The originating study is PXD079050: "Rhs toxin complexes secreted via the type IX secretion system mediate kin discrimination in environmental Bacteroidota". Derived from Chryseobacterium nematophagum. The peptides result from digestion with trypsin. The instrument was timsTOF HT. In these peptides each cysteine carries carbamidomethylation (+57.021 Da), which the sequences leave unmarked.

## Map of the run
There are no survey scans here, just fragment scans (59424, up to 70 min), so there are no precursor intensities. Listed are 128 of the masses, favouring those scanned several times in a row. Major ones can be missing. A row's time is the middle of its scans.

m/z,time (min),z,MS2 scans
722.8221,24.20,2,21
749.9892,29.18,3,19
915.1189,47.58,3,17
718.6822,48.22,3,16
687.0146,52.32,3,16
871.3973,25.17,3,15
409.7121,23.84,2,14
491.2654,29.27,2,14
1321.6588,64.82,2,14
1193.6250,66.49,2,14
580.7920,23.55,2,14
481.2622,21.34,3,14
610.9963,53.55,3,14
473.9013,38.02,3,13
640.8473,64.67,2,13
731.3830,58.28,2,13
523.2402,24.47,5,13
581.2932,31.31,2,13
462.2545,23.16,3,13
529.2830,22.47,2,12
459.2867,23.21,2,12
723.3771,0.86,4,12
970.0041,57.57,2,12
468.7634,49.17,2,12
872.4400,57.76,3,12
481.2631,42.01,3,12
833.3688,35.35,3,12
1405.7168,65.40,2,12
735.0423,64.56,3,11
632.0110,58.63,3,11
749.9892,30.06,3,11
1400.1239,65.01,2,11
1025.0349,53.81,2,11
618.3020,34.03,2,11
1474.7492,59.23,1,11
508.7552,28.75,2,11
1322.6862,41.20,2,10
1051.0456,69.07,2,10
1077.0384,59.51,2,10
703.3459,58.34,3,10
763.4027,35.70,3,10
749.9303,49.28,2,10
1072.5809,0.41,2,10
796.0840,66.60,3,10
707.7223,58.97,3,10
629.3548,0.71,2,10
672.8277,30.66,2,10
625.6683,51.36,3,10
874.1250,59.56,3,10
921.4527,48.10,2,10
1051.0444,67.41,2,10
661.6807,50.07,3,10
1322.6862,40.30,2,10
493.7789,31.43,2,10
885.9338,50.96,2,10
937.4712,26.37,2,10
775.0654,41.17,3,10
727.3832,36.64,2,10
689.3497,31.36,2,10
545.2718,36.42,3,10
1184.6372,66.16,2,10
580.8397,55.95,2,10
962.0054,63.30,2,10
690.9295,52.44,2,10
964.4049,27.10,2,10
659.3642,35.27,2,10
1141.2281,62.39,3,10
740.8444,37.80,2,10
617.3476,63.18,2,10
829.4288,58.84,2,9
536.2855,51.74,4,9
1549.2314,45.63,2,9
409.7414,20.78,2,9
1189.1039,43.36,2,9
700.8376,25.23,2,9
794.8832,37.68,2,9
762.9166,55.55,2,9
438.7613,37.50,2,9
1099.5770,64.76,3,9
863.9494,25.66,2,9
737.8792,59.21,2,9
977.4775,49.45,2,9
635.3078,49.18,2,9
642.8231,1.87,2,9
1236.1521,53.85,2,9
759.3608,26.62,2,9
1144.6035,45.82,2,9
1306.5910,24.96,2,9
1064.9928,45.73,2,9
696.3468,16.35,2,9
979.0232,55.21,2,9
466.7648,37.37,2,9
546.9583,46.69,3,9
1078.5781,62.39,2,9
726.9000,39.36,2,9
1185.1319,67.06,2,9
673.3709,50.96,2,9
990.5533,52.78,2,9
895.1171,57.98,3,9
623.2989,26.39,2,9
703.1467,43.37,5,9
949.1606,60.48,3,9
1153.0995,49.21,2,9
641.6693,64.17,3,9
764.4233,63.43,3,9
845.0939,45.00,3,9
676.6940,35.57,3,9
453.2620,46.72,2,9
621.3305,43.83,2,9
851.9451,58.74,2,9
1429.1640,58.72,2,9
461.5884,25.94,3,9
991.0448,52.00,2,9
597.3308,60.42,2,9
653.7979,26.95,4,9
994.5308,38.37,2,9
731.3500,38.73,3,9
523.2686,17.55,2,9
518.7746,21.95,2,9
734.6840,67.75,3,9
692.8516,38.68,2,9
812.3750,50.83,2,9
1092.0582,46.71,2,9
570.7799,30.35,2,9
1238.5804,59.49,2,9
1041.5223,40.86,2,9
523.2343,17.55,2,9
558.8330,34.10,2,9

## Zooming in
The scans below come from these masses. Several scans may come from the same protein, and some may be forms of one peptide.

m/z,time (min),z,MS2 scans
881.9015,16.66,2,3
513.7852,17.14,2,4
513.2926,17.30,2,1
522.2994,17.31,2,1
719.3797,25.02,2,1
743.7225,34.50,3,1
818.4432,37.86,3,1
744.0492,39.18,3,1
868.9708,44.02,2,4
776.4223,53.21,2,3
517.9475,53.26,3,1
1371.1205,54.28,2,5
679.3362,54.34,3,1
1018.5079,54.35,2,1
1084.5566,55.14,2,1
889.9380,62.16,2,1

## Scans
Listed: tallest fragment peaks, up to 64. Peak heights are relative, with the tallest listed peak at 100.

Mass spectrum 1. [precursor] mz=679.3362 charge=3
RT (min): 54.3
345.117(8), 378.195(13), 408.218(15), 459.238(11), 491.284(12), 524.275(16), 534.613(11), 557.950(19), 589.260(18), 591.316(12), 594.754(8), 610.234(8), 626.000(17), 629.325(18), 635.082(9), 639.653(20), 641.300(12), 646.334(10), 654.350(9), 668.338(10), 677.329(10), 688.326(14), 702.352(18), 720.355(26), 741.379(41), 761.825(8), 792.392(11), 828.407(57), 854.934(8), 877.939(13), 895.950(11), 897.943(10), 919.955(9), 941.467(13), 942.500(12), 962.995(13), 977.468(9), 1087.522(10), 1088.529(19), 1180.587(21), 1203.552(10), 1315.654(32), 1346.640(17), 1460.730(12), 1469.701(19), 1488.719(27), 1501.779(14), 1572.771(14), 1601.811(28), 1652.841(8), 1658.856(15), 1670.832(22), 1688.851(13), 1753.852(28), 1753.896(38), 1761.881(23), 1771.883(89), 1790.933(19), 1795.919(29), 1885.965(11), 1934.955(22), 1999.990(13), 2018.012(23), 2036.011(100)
What each peak is:
- y4, 378.20
- y5, 491.28
- y6, 654.35
- y7, 741.38
- y8, 828.41
- y10, 1088.53
- y11, 1203.55
- b6, 720.36
- b5-H2O, 589.26
- b6-H2O, 702.35
- b7-H2O^2, 408.22
ID: EKDAYILDM(+15.99)LSSYLSSGK
Confidence in the match: 0.90
Source protein: Insulinase family protein (D1632_15185, A0A3M7LA97)

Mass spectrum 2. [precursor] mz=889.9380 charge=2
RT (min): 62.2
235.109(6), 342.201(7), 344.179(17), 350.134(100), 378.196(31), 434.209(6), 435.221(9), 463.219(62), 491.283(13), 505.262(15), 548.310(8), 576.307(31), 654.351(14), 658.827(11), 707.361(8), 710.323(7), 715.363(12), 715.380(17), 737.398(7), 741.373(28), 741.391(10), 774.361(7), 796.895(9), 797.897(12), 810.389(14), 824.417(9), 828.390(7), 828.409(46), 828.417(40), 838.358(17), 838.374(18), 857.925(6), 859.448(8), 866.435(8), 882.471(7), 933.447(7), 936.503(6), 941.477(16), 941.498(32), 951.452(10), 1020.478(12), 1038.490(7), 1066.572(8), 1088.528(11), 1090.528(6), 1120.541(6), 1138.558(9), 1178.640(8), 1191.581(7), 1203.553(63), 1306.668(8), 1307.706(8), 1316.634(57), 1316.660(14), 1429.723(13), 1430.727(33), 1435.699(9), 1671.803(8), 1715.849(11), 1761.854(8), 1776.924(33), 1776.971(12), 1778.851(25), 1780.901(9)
Against scan 1, the neutral mass is about 257.13 Da lighter. The peaks in common include scan 1's y4, y5, y6, y7, y8, y10 and y11. Shifted by that mass: scan 1's b6 to 463.22 (b4 here).
What each peak is:
- y4, 378.20
- y5, 491.28
- y6, 654.35
- y7, 741.37
- y8, 828.41
- y9, 941.50
- y10, 1088.53
- y11, 1203.55
- y12, 1316.63
- y12^2, 658.83
- y13, 1429.72
- y13^2, 715.36
- y14^2, 796.90
- b3, 350.13
- b4, 463.22
- b5, 576.31
- b7, 838.36
- b8, 951.45
- b9, 1038.49
- y8-H2O, 810.39
- b7-CH4SO, 774.36
- b8-H2O, 933.45
- b9-H2O, 1020.48
- a4, 435.22
- a5, 548.31
- prec-CH4SO^2, 857.93
- prec, 1778.85
- internal-AY, 235.11
- internal-ILD, 342.20
- internal-YILD, 505.26
ID: DAYILDM(+15.99)LSSYLSSGK
Confidence in the match: 0.99
Source protein: Insulinase family protein (D1632_15185, A0A3M7LA97)

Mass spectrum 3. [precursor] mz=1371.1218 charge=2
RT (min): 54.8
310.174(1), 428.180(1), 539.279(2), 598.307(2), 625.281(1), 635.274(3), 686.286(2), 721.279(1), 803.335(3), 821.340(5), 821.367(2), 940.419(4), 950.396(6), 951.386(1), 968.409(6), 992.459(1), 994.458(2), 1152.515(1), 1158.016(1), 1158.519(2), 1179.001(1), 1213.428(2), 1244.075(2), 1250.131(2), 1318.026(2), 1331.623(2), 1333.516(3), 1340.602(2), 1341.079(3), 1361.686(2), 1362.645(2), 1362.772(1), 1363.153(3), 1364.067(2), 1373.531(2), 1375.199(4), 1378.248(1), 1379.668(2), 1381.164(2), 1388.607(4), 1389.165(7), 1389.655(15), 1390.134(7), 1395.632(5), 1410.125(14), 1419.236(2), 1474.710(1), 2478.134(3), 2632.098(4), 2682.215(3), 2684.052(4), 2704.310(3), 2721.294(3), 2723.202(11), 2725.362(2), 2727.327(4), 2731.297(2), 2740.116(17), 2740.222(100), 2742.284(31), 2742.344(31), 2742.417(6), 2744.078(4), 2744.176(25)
What each peak is:
- y6, 821.37
- b3, 428.18
- b6, 821.34
- b7, 968.41
- b6-H2O, 803.34
- b7-H2O, 950.40
- a7, 940.42
ID: TYYYETFPSNNEQLGLWMEAER
Confidence in the match: 0.60
Source protein: Insulinase family protein (D1632_15185, A0A3M7LA97), if the peptide is right

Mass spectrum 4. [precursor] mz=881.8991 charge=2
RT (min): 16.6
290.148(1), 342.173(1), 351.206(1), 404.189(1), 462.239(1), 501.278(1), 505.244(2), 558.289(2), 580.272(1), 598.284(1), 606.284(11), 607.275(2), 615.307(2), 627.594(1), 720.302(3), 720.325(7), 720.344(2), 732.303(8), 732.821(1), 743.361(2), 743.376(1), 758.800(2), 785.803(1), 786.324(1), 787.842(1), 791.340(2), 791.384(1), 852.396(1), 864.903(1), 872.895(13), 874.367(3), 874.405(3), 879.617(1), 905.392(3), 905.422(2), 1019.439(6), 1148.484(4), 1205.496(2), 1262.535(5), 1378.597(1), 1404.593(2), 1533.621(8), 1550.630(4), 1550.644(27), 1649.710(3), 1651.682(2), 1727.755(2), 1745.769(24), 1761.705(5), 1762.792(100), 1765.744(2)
What each peak is:
- y2, 290.15
- y3, 404.19
- y4, 505.24
- y5, 606.28
- y6, 720.33
- y8, 905.42
- y9, 1019.44
- y10, 1148.48
- y11, 1205.50
- y12, 1262.54
- y14^2, 732.30
- y15, 1550.64
- y16, 1649.71
- b6, 558.29
- b7, 615.31
- y15-NH3, 1533.62
- b7-NH3, 598.28
- prec-H2O^2, 872.90
- prec, 1762.79
ID: IVSSNGGQ(+0.98)NNANTTNDR
Confidence in the match: 0.85
Alternatives: IVSSNGGQN(+0.98)NANTTNDR 0.10
Source protein: Insulinase family protein (D1632_15185, A0A3M7LA97)

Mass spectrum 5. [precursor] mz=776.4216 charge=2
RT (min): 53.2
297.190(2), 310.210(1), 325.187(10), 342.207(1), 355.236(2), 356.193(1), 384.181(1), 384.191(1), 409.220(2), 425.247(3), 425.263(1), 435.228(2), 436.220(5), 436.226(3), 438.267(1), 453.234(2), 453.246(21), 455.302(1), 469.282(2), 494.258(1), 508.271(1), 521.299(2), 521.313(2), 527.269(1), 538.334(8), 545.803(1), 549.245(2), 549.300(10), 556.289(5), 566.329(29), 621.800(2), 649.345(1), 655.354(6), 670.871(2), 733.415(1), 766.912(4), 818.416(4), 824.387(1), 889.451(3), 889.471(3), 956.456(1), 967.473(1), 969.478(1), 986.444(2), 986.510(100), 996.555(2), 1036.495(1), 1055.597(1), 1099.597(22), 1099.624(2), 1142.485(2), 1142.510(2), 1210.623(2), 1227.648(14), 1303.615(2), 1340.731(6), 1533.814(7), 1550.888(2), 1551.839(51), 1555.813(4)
What each peak is:
- y3, 409.22
- y4, 556.29
- y5, 655.35
- y6, 818.42
- y7, 889.45
- y8, 986.51
- y9, 1099.60
- y10, 1227.65
- y11, 1340.73
- y11^2, 670.87
- b3, 325.19
- b4, 453.25
- b5, 566.33
- b9, 996.56
- y8-NH3, 969.48
- y10-NH3, 1210.62
- b4-H2O, 435.23
- b4-NH3, 436.22
- b5-NH3, 549.30
- a3, 297.19
- a4, 425.25
- a5, 538.33
- prec, 1551.84
- internal-IQL, 355.24
- internal-NIQ, 356.19
ID: PNIQLPAYVFAYR
Confidence in the match: 0.99
Source protein: Insulinase family protein (D1632_15185, A0A3M7LA97)

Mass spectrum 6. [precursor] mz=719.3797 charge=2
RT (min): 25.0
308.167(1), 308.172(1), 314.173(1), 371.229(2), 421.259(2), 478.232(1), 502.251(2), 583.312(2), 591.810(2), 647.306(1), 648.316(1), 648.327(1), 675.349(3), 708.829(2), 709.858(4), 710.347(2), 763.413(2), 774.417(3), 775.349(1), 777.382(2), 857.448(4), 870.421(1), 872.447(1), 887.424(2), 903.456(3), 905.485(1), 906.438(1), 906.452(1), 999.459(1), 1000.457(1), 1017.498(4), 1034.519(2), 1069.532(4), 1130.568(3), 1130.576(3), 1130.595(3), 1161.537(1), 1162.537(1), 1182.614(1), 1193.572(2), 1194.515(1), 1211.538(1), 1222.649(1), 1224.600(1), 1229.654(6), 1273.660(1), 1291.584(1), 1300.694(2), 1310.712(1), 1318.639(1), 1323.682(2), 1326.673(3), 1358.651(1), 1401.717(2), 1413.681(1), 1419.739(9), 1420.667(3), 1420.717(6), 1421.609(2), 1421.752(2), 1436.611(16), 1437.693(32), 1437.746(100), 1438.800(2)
What each peak is:
- y6, 675.35
- y7, 774.42
- y8, 903.46
- y9, 1017.50
- y10, 1130.58
- y11, 1229.65
- y12, 1300.69
- b3, 308.17
- b4, 421.26
- b7, 763.41
- b10, 1034.52
- y9-NH3, 1000.46
- b6-NH3, 647.31
- prec, 1437.75
ID: HAVINQ(+0.98)VGVDTQR
Confidence in the match: 0.90
Source protein: Insulinase family protein (D1632_15185, A0A3M7LA97)

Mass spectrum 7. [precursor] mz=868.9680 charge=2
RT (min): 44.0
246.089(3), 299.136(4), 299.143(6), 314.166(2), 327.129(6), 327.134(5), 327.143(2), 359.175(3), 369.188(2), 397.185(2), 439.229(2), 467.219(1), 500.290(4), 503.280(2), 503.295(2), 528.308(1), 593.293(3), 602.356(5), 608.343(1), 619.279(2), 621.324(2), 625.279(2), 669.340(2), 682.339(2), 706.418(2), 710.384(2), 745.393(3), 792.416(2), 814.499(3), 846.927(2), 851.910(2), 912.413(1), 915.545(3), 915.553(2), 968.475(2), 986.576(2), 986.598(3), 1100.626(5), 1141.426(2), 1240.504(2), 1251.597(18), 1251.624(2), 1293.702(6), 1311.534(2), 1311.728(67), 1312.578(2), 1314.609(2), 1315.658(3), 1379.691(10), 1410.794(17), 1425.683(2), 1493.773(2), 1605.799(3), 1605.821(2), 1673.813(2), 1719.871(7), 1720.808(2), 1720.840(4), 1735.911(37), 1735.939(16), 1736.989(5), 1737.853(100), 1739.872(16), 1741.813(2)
What each peak is:
- y5, 503.28
- y6, 602.36
- y8, 814.50
- y9, 915.55
- y10, 986.60
- y11, 1100.63
- y13, 1311.73
- y14, 1410.79
- b2, 327.13
- y13-H2O, 1293.70
- b5-H2O, 619.28
- a2, 299.14
- internal-PNNA, 397.19
ID: YYVPNNATLVVAGDIK
Confidence in the match: 0.99
Source protein: Insulinase family protein (D1632_15185, A0A3M7LA97)

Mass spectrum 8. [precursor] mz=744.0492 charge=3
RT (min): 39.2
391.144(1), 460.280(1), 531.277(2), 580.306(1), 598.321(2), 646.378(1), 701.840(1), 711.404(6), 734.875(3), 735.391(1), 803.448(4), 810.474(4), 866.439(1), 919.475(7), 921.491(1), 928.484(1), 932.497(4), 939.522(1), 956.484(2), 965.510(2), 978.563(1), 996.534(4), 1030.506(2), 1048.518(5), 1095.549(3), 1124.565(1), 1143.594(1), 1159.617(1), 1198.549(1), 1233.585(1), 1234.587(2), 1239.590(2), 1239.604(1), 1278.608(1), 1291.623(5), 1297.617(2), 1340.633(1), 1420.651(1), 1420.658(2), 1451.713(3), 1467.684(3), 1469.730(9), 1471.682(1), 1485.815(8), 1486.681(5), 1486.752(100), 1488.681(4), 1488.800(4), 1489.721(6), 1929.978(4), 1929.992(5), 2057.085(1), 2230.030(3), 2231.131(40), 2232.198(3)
What each peak is:
- y5, 646.38
- y8, 919.48
- y9, 1048.52
- y10, 1234.59
- y11, 1291.62
- y12, 1420.66
- y17, 1929.98
- y17^2, 965.51
- b6, 598.32
- b7, 711.40
- b8, 810.47
- b9, 939.52
- b10, 996.53
- y9-H2O, 1030.51
- y12-H2O^2, 701.84
- y17-H2O^2, 956.48
- b6-H2O, 580.31
- b9-H2O, 921.49
ID: N(+0.98)GKPVTIVEGWEGSEEELKK
Confidence in the match: 0.90
Source protein: Translation initiation factor (D1631_10245, A0A3M7TFJ1)

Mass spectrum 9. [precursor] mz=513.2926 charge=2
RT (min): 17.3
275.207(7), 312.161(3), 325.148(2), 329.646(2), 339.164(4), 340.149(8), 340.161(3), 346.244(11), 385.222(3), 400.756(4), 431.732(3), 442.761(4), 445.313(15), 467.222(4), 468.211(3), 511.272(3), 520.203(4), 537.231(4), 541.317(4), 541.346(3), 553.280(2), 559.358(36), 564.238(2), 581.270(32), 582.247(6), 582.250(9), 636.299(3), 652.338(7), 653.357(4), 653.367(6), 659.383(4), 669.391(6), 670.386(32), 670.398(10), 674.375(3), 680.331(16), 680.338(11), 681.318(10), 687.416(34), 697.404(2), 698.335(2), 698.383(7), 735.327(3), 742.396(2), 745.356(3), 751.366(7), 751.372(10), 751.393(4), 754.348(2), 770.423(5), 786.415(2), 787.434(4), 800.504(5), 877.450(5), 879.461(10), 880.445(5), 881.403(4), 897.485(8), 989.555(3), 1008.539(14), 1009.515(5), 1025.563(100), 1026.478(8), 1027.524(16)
What each peak is:
- y2, 275.21
- y3, 346.24
- y4, 445.31
- y5, 559.36
- y6, 687.42
- y7, 800.50
- y7^2, 400.76
- b3, 339.16
- b4, 467.22
- b5, 581.27
- b6, 680.34
- b7, 751.37
- b8, 879.46
- y6-NH3, 670.39
- b5-NH3, 564.24
- b8-NH3^2, 431.73
- a6, 652.34
ID: QD(-18.01)IQNVAKK
Confidence in the match: 0.90
Source protein: Insulinase family protein (D1632_15185, A0A3M7LA97)

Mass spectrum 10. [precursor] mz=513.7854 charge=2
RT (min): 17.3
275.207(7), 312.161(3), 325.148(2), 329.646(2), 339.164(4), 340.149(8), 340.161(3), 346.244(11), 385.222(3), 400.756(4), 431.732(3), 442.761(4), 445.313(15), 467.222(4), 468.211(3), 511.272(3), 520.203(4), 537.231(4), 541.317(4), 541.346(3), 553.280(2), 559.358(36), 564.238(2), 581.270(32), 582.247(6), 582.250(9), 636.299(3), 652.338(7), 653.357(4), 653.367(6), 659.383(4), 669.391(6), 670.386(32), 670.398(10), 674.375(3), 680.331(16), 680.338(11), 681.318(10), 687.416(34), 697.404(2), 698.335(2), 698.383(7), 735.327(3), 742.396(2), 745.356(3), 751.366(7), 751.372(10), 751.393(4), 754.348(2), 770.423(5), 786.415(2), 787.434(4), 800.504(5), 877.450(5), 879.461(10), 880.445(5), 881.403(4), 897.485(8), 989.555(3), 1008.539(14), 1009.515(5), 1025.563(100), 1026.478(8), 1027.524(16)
Against scan 9, the neutral mass is about 0.99 Da heavier. Shared peaks include that scan's y2, y3, y4, y5, y6, y7 and y7^2. Shifted by that mass: scan 9's b3 to 340.15, b4 to 468.21, b5 to 582.25, b6 to 681.32, b8 to 880.45.
What each peak is:
- y2, 275.21
- y3, 346.24
- y4, 445.31
- y5, 559.36
- y6, 687.42
- y7, 800.50
- y7^2, 400.76
- b3, 340.15
- b4, 468.21
- b5, 582.25
- b6, 681.32
- b8, 880.45
- y6-NH3, 670.39
- b5-H2O, 564.24
- b7-NH3, 735.33
- b8-H2O^2, 431.73
- a3, 312.16
ID: (-17.03)-QDIQNVAKK
Confidence in the match: 0.99
Source protein: Insulinase family protein (D1632_15185, A0A3M7LA97)

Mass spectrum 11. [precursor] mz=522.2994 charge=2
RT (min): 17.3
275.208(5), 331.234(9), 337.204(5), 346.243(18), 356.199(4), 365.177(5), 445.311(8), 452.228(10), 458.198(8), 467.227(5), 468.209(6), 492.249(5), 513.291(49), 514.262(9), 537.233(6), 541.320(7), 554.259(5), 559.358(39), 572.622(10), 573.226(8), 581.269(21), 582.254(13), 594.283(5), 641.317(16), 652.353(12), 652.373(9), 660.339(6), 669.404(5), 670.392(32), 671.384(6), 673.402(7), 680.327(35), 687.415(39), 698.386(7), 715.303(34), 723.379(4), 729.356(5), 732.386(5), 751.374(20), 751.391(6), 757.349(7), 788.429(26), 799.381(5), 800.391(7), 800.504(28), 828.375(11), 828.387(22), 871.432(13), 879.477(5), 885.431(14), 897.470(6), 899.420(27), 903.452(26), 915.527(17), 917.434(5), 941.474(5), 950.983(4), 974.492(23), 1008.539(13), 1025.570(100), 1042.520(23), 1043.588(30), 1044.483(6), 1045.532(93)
Against scan 10, the neutral mass is about 17.03 Da heavier. Recurring here: that scan's y2, y3, y4, y5, y6 and y7. Moved by the same mass: scan 10's b8 to 897.47.
What each peak is:
- y2, 275.21
- y3, 346.24
- y4, 445.31
- y5, 559.36
- y6, 687.42
- y7, 800.50
- y8, 915.53
- b8, 897.47
- y6-NH3, 670.39
- b4-H2O, 467.23
- b4-NH3, 468.21
- b5-H2O, 581.27
- b5-NH3, 582.25
- b6-H2O, 680.33
- b7-H2O, 751.37
- b8-H2O, 879.48
- prec-H2O^2, 513.29
- prec, 1043.59
ID: QDIQNVAKK
Confidence in the match: 0.99
Source protein: Insulinase family protein (D1632_15185, A0A3M7LA97)

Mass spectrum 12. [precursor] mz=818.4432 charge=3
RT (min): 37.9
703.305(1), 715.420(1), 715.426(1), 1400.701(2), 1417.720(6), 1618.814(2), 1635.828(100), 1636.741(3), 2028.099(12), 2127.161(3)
What each peak is:
- y19, 2028.10
- y20, 2127.16
ID: YYVPNNATLVVAGDIKTEETKK
Confidence in the match: 0.60
Source protein: Insulinase family protein (D1632_15185, A0A3M7LA97), if the peptide is right

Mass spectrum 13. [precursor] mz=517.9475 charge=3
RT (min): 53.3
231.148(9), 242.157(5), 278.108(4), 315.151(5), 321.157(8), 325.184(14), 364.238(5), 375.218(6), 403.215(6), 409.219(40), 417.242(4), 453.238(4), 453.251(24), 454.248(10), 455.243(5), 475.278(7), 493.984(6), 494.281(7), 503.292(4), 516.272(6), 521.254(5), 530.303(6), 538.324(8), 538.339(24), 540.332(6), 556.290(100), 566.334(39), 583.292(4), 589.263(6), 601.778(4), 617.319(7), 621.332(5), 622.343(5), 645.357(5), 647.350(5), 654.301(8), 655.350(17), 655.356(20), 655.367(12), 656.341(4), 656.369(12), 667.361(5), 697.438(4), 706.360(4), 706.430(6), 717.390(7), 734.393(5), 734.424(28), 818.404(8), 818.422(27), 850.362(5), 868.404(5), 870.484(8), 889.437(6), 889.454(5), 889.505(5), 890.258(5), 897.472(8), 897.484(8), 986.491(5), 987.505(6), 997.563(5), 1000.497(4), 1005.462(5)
The same neutral mass as scan 5, in a different charge state and at about the same time. Shared peaks include scan 5's b4, b5, y3, y4, y5, y6, y7 and y8.
What each peak is:
- y3, 409.22
- y4, 556.29
- y5, 655.36
- y6, 818.42
- y7, 889.45
- y8, 986.49
- b3, 325.18
- b4, 453.25
- b5, 566.33
- b7, 734.42
- b8, 897.48
- y2-NH3, 321.16
- b7-NH3, 717.39
- a5, 538.34
- a7, 706.43
ID: PNIQLPAYVFAYR
Confidence in the match: 0.99
Source protein: Insulinase family protein (D1632_15185, A0A3M7LA97)

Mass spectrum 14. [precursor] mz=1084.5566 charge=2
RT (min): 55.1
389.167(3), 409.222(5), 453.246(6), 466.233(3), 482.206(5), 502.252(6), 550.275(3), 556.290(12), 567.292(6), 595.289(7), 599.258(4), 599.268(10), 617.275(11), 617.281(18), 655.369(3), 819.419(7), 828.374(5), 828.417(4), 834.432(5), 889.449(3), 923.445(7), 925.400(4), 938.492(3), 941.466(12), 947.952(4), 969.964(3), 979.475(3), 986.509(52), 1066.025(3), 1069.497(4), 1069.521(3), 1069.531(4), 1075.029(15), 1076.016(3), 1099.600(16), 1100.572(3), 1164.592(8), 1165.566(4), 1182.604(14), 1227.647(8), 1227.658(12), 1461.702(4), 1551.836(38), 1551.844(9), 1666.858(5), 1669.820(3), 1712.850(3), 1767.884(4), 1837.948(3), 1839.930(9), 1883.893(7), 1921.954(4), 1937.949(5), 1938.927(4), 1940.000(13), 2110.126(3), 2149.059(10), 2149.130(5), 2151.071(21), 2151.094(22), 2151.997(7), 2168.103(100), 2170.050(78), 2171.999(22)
Against scan 5, this peptide measures about 616.27 Da heavier. Shared peaks include that scan's y3, y4, y5, y7, y8, y9 and y10. Moved by the same mass: that scan's b3 to 941.47 (b9 here), b4 to 1069.52 (b10 here), b5 to 1182.60 (b11 here).
What each peak is:
- y3, 409.22
- y4, 556.29
- y5, 655.37
- y7, 889.45
- y8, 986.51
- y9, 1099.60
- y10, 1227.65
- y13, 1551.84
- y14, 1666.86
- y15, 1767.88
- y17, 1940.00
- b5, 502.25
- b6, 617.28
- b8, 828.37
- b9, 941.47
- b10, 1069.52
- b11, 1182.60
- y17-H2O, 1921.95
- b6-H2O, 599.27
- b9-H2O, 923.45
- b11-H2O, 1164.59
- b11-NH3, 1165.57
- prec, 2168.10
- internal-TATD, 389.17
- internal-PNIQ, 453.25
ID: EVTATDPNIQLPAYVFAYR
Confidence in the match: 0.99
Source protein: Insulinase family protein (D1632_15185, A0A3M7LA97)

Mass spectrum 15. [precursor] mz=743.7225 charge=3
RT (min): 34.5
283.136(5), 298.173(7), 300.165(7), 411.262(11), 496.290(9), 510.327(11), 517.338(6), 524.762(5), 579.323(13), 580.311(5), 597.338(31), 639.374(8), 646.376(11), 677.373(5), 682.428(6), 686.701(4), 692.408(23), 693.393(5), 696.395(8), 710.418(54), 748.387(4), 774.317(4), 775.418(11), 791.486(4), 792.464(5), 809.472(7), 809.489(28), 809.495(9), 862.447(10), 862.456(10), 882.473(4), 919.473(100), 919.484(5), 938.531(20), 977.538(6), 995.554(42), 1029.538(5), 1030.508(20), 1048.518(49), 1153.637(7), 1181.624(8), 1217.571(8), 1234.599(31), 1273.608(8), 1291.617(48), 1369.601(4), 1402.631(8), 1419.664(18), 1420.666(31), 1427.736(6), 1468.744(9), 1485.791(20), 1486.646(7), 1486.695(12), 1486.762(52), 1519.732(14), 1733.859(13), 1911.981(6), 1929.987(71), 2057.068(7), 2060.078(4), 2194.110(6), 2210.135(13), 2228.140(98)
Compared with scan 8, the neutral mass is about 0.98 Da lighter. Recurring here: scan 8's y5, y8, y9, y10, y11, y12 and y17. Moved by the same mass: scan 8's b6 to 597.34, b7 to 710.42, b8 to 809.49, b9 to 938.53, b10 to 995.55.
What each peak is:
- y4, 517.34
- y5, 646.38
- y6, 775.42
- y7, 862.46
- y8, 919.47
- y9, 1048.52
- y9^2, 524.76
- y10, 1234.60
- y11, 1291.62
- y12, 1420.67
- y13, 1519.73
- y15, 1733.86
- y17, 1929.99
- y18^2, 1029.54
- y18^3, 686.70
- b3, 300.17
- b5, 496.29
- b6, 597.34
- b7, 710.42
- b8, 809.49
- b9, 938.53
- b10, 995.55
- b11, 1181.62
- y9-H2O, 1030.51
- y10-NH3, 1217.57
- y11-H2O, 1273.61
- y17-H2O, 1911.98
- b3-NH3, 283.14
- b6-H2O, 579.32
- b6-NH3, 580.31
- b7-H2O, 692.41
- b7-NH3, 693.39
- b8-H2O, 791.49
- b8-NH3, 792.46
- b10-H2O, 977.54
- a7, 682.43
- a11, 1153.64
- internal-PVTI, 411.26
- internal-PVTIV, 510.33
- internal-PVTIVE, 639.37
ID: NGKPVTIVEGWEGSEEELKK
Confidence in the match: 0.99
Source protein: Translation initiation factor (D1631_10245, A0A3M7TFJ1)

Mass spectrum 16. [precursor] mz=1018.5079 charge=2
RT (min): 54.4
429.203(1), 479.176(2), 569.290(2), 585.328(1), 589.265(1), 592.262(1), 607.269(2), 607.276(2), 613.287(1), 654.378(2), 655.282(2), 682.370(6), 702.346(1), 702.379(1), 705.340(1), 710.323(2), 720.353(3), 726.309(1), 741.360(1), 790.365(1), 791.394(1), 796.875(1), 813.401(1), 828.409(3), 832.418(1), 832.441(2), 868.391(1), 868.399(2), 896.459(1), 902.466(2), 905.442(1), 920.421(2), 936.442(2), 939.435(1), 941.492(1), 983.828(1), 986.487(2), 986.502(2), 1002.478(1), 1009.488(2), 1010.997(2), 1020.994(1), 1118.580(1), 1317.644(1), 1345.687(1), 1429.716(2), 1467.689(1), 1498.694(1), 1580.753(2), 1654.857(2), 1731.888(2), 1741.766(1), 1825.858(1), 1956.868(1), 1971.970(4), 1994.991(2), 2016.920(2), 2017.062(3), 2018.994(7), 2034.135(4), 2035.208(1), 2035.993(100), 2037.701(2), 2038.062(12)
Against scan 2, the neutral mass is about 257.14 Da heavier. Shared peaks include that scan's y8, y9 and y13. Shifted by that mass: that scan's b3 to 607.27 (b5 here), b4 to 720.35 (b6 here).
What each peak is:
- y8, 828.41
- y9, 941.49
- y13, 1429.72
- y15^2, 832.42
- b5, 607.27
- b6, 720.35
- b5-H2O, 589.27
- b6-H2O, 702.35
- b17-H2O^2, 936.44
- prec-CH4SO^2, 986.50
- prec-H2O^2, 1009.49
- prec, 2035.99
ID: EKDAYILDM(+15.99)LSSYLSSGK
Confidence in the match: 0.90
Source protein: Insulinase family protein (D1632_15185, A0A3M7LA97)

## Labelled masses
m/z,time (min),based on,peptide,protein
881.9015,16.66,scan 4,IVSSNGGQ(+0.98)NNANTTNDR (site uncertain),Insulinase family protein (A0A3M7LA97)
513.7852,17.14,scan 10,(-17.03)-QDIQNVAKK,Insulinase family protein (A0A3M7LA97)
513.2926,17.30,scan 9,QD(-18.01)IQNVAKK,Insulinase family protein (A0A3M7LA97)
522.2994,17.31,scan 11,QDIQNVAKK,Insulinase family protein (A0A3M7LA97)
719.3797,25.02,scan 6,HAVINQ(+0.98)VGVDTQR,Insulinase family protein (A0A3M7LA97)
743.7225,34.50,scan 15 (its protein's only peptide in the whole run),NGKPVTIVEGWEGSEEELKK,Translation initiation factor (A0A3M7TFJ1) (rests on one peptide)
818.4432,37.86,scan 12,YYVPNNATLVVAGDIKTEETKK (uncertain),"Insulinase family protein (A0A3M7LA97), if the peptide is right"
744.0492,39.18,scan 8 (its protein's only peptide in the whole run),N(+0.98)GKPVTIVEGWEGSEEELKK,Translation initiation factor (A0A3M7TFJ1) (rests on one peptide)
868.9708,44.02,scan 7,YYVPNNATLVVAGDIK,Insulinase family protein (A0A3M7LA97)
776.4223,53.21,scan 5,PNIQLPAYVFAYR,Insulinase family protein (A0A3M7LA97)
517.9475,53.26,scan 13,PNIQLPAYVFAYR,Insulinase family protein (A0A3M7LA97)
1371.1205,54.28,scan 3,TYYYETFPSNNEQLGLWMEAER (uncertain),"Insulinase family protein (A0A3M7LA97), if the peptide is right"
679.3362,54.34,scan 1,EKDAYILDM(+15.99)LSSYLSSGK,Insulinase family protein (A0A3M7LA97)
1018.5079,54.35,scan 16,EKDAYILDM(+15.99)LSSYLSSGK,Insulinase family protein (A0A3M7LA97)
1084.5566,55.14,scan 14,EVTATDPNIQLPAYVFAYR,Insulinase family protein (A0A3M7LA97)
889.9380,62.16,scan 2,DAYILDM(+15.99)LSSYLSSGK,Insulinase family protein (A0A3M7LA97)

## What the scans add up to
- Scans 1, 2, 4, 5, 6, 7, 9, 10, 11, 13, 14 and 16: 8 peptides of Insulinase family protein (D1632_15185, A0A3M7LA97). These scans cover residues 90-106, 131-143, 202-217, 253-271, 277-294 and 412-420 of its 437 residues. Scans 3 and 12 may belong here too.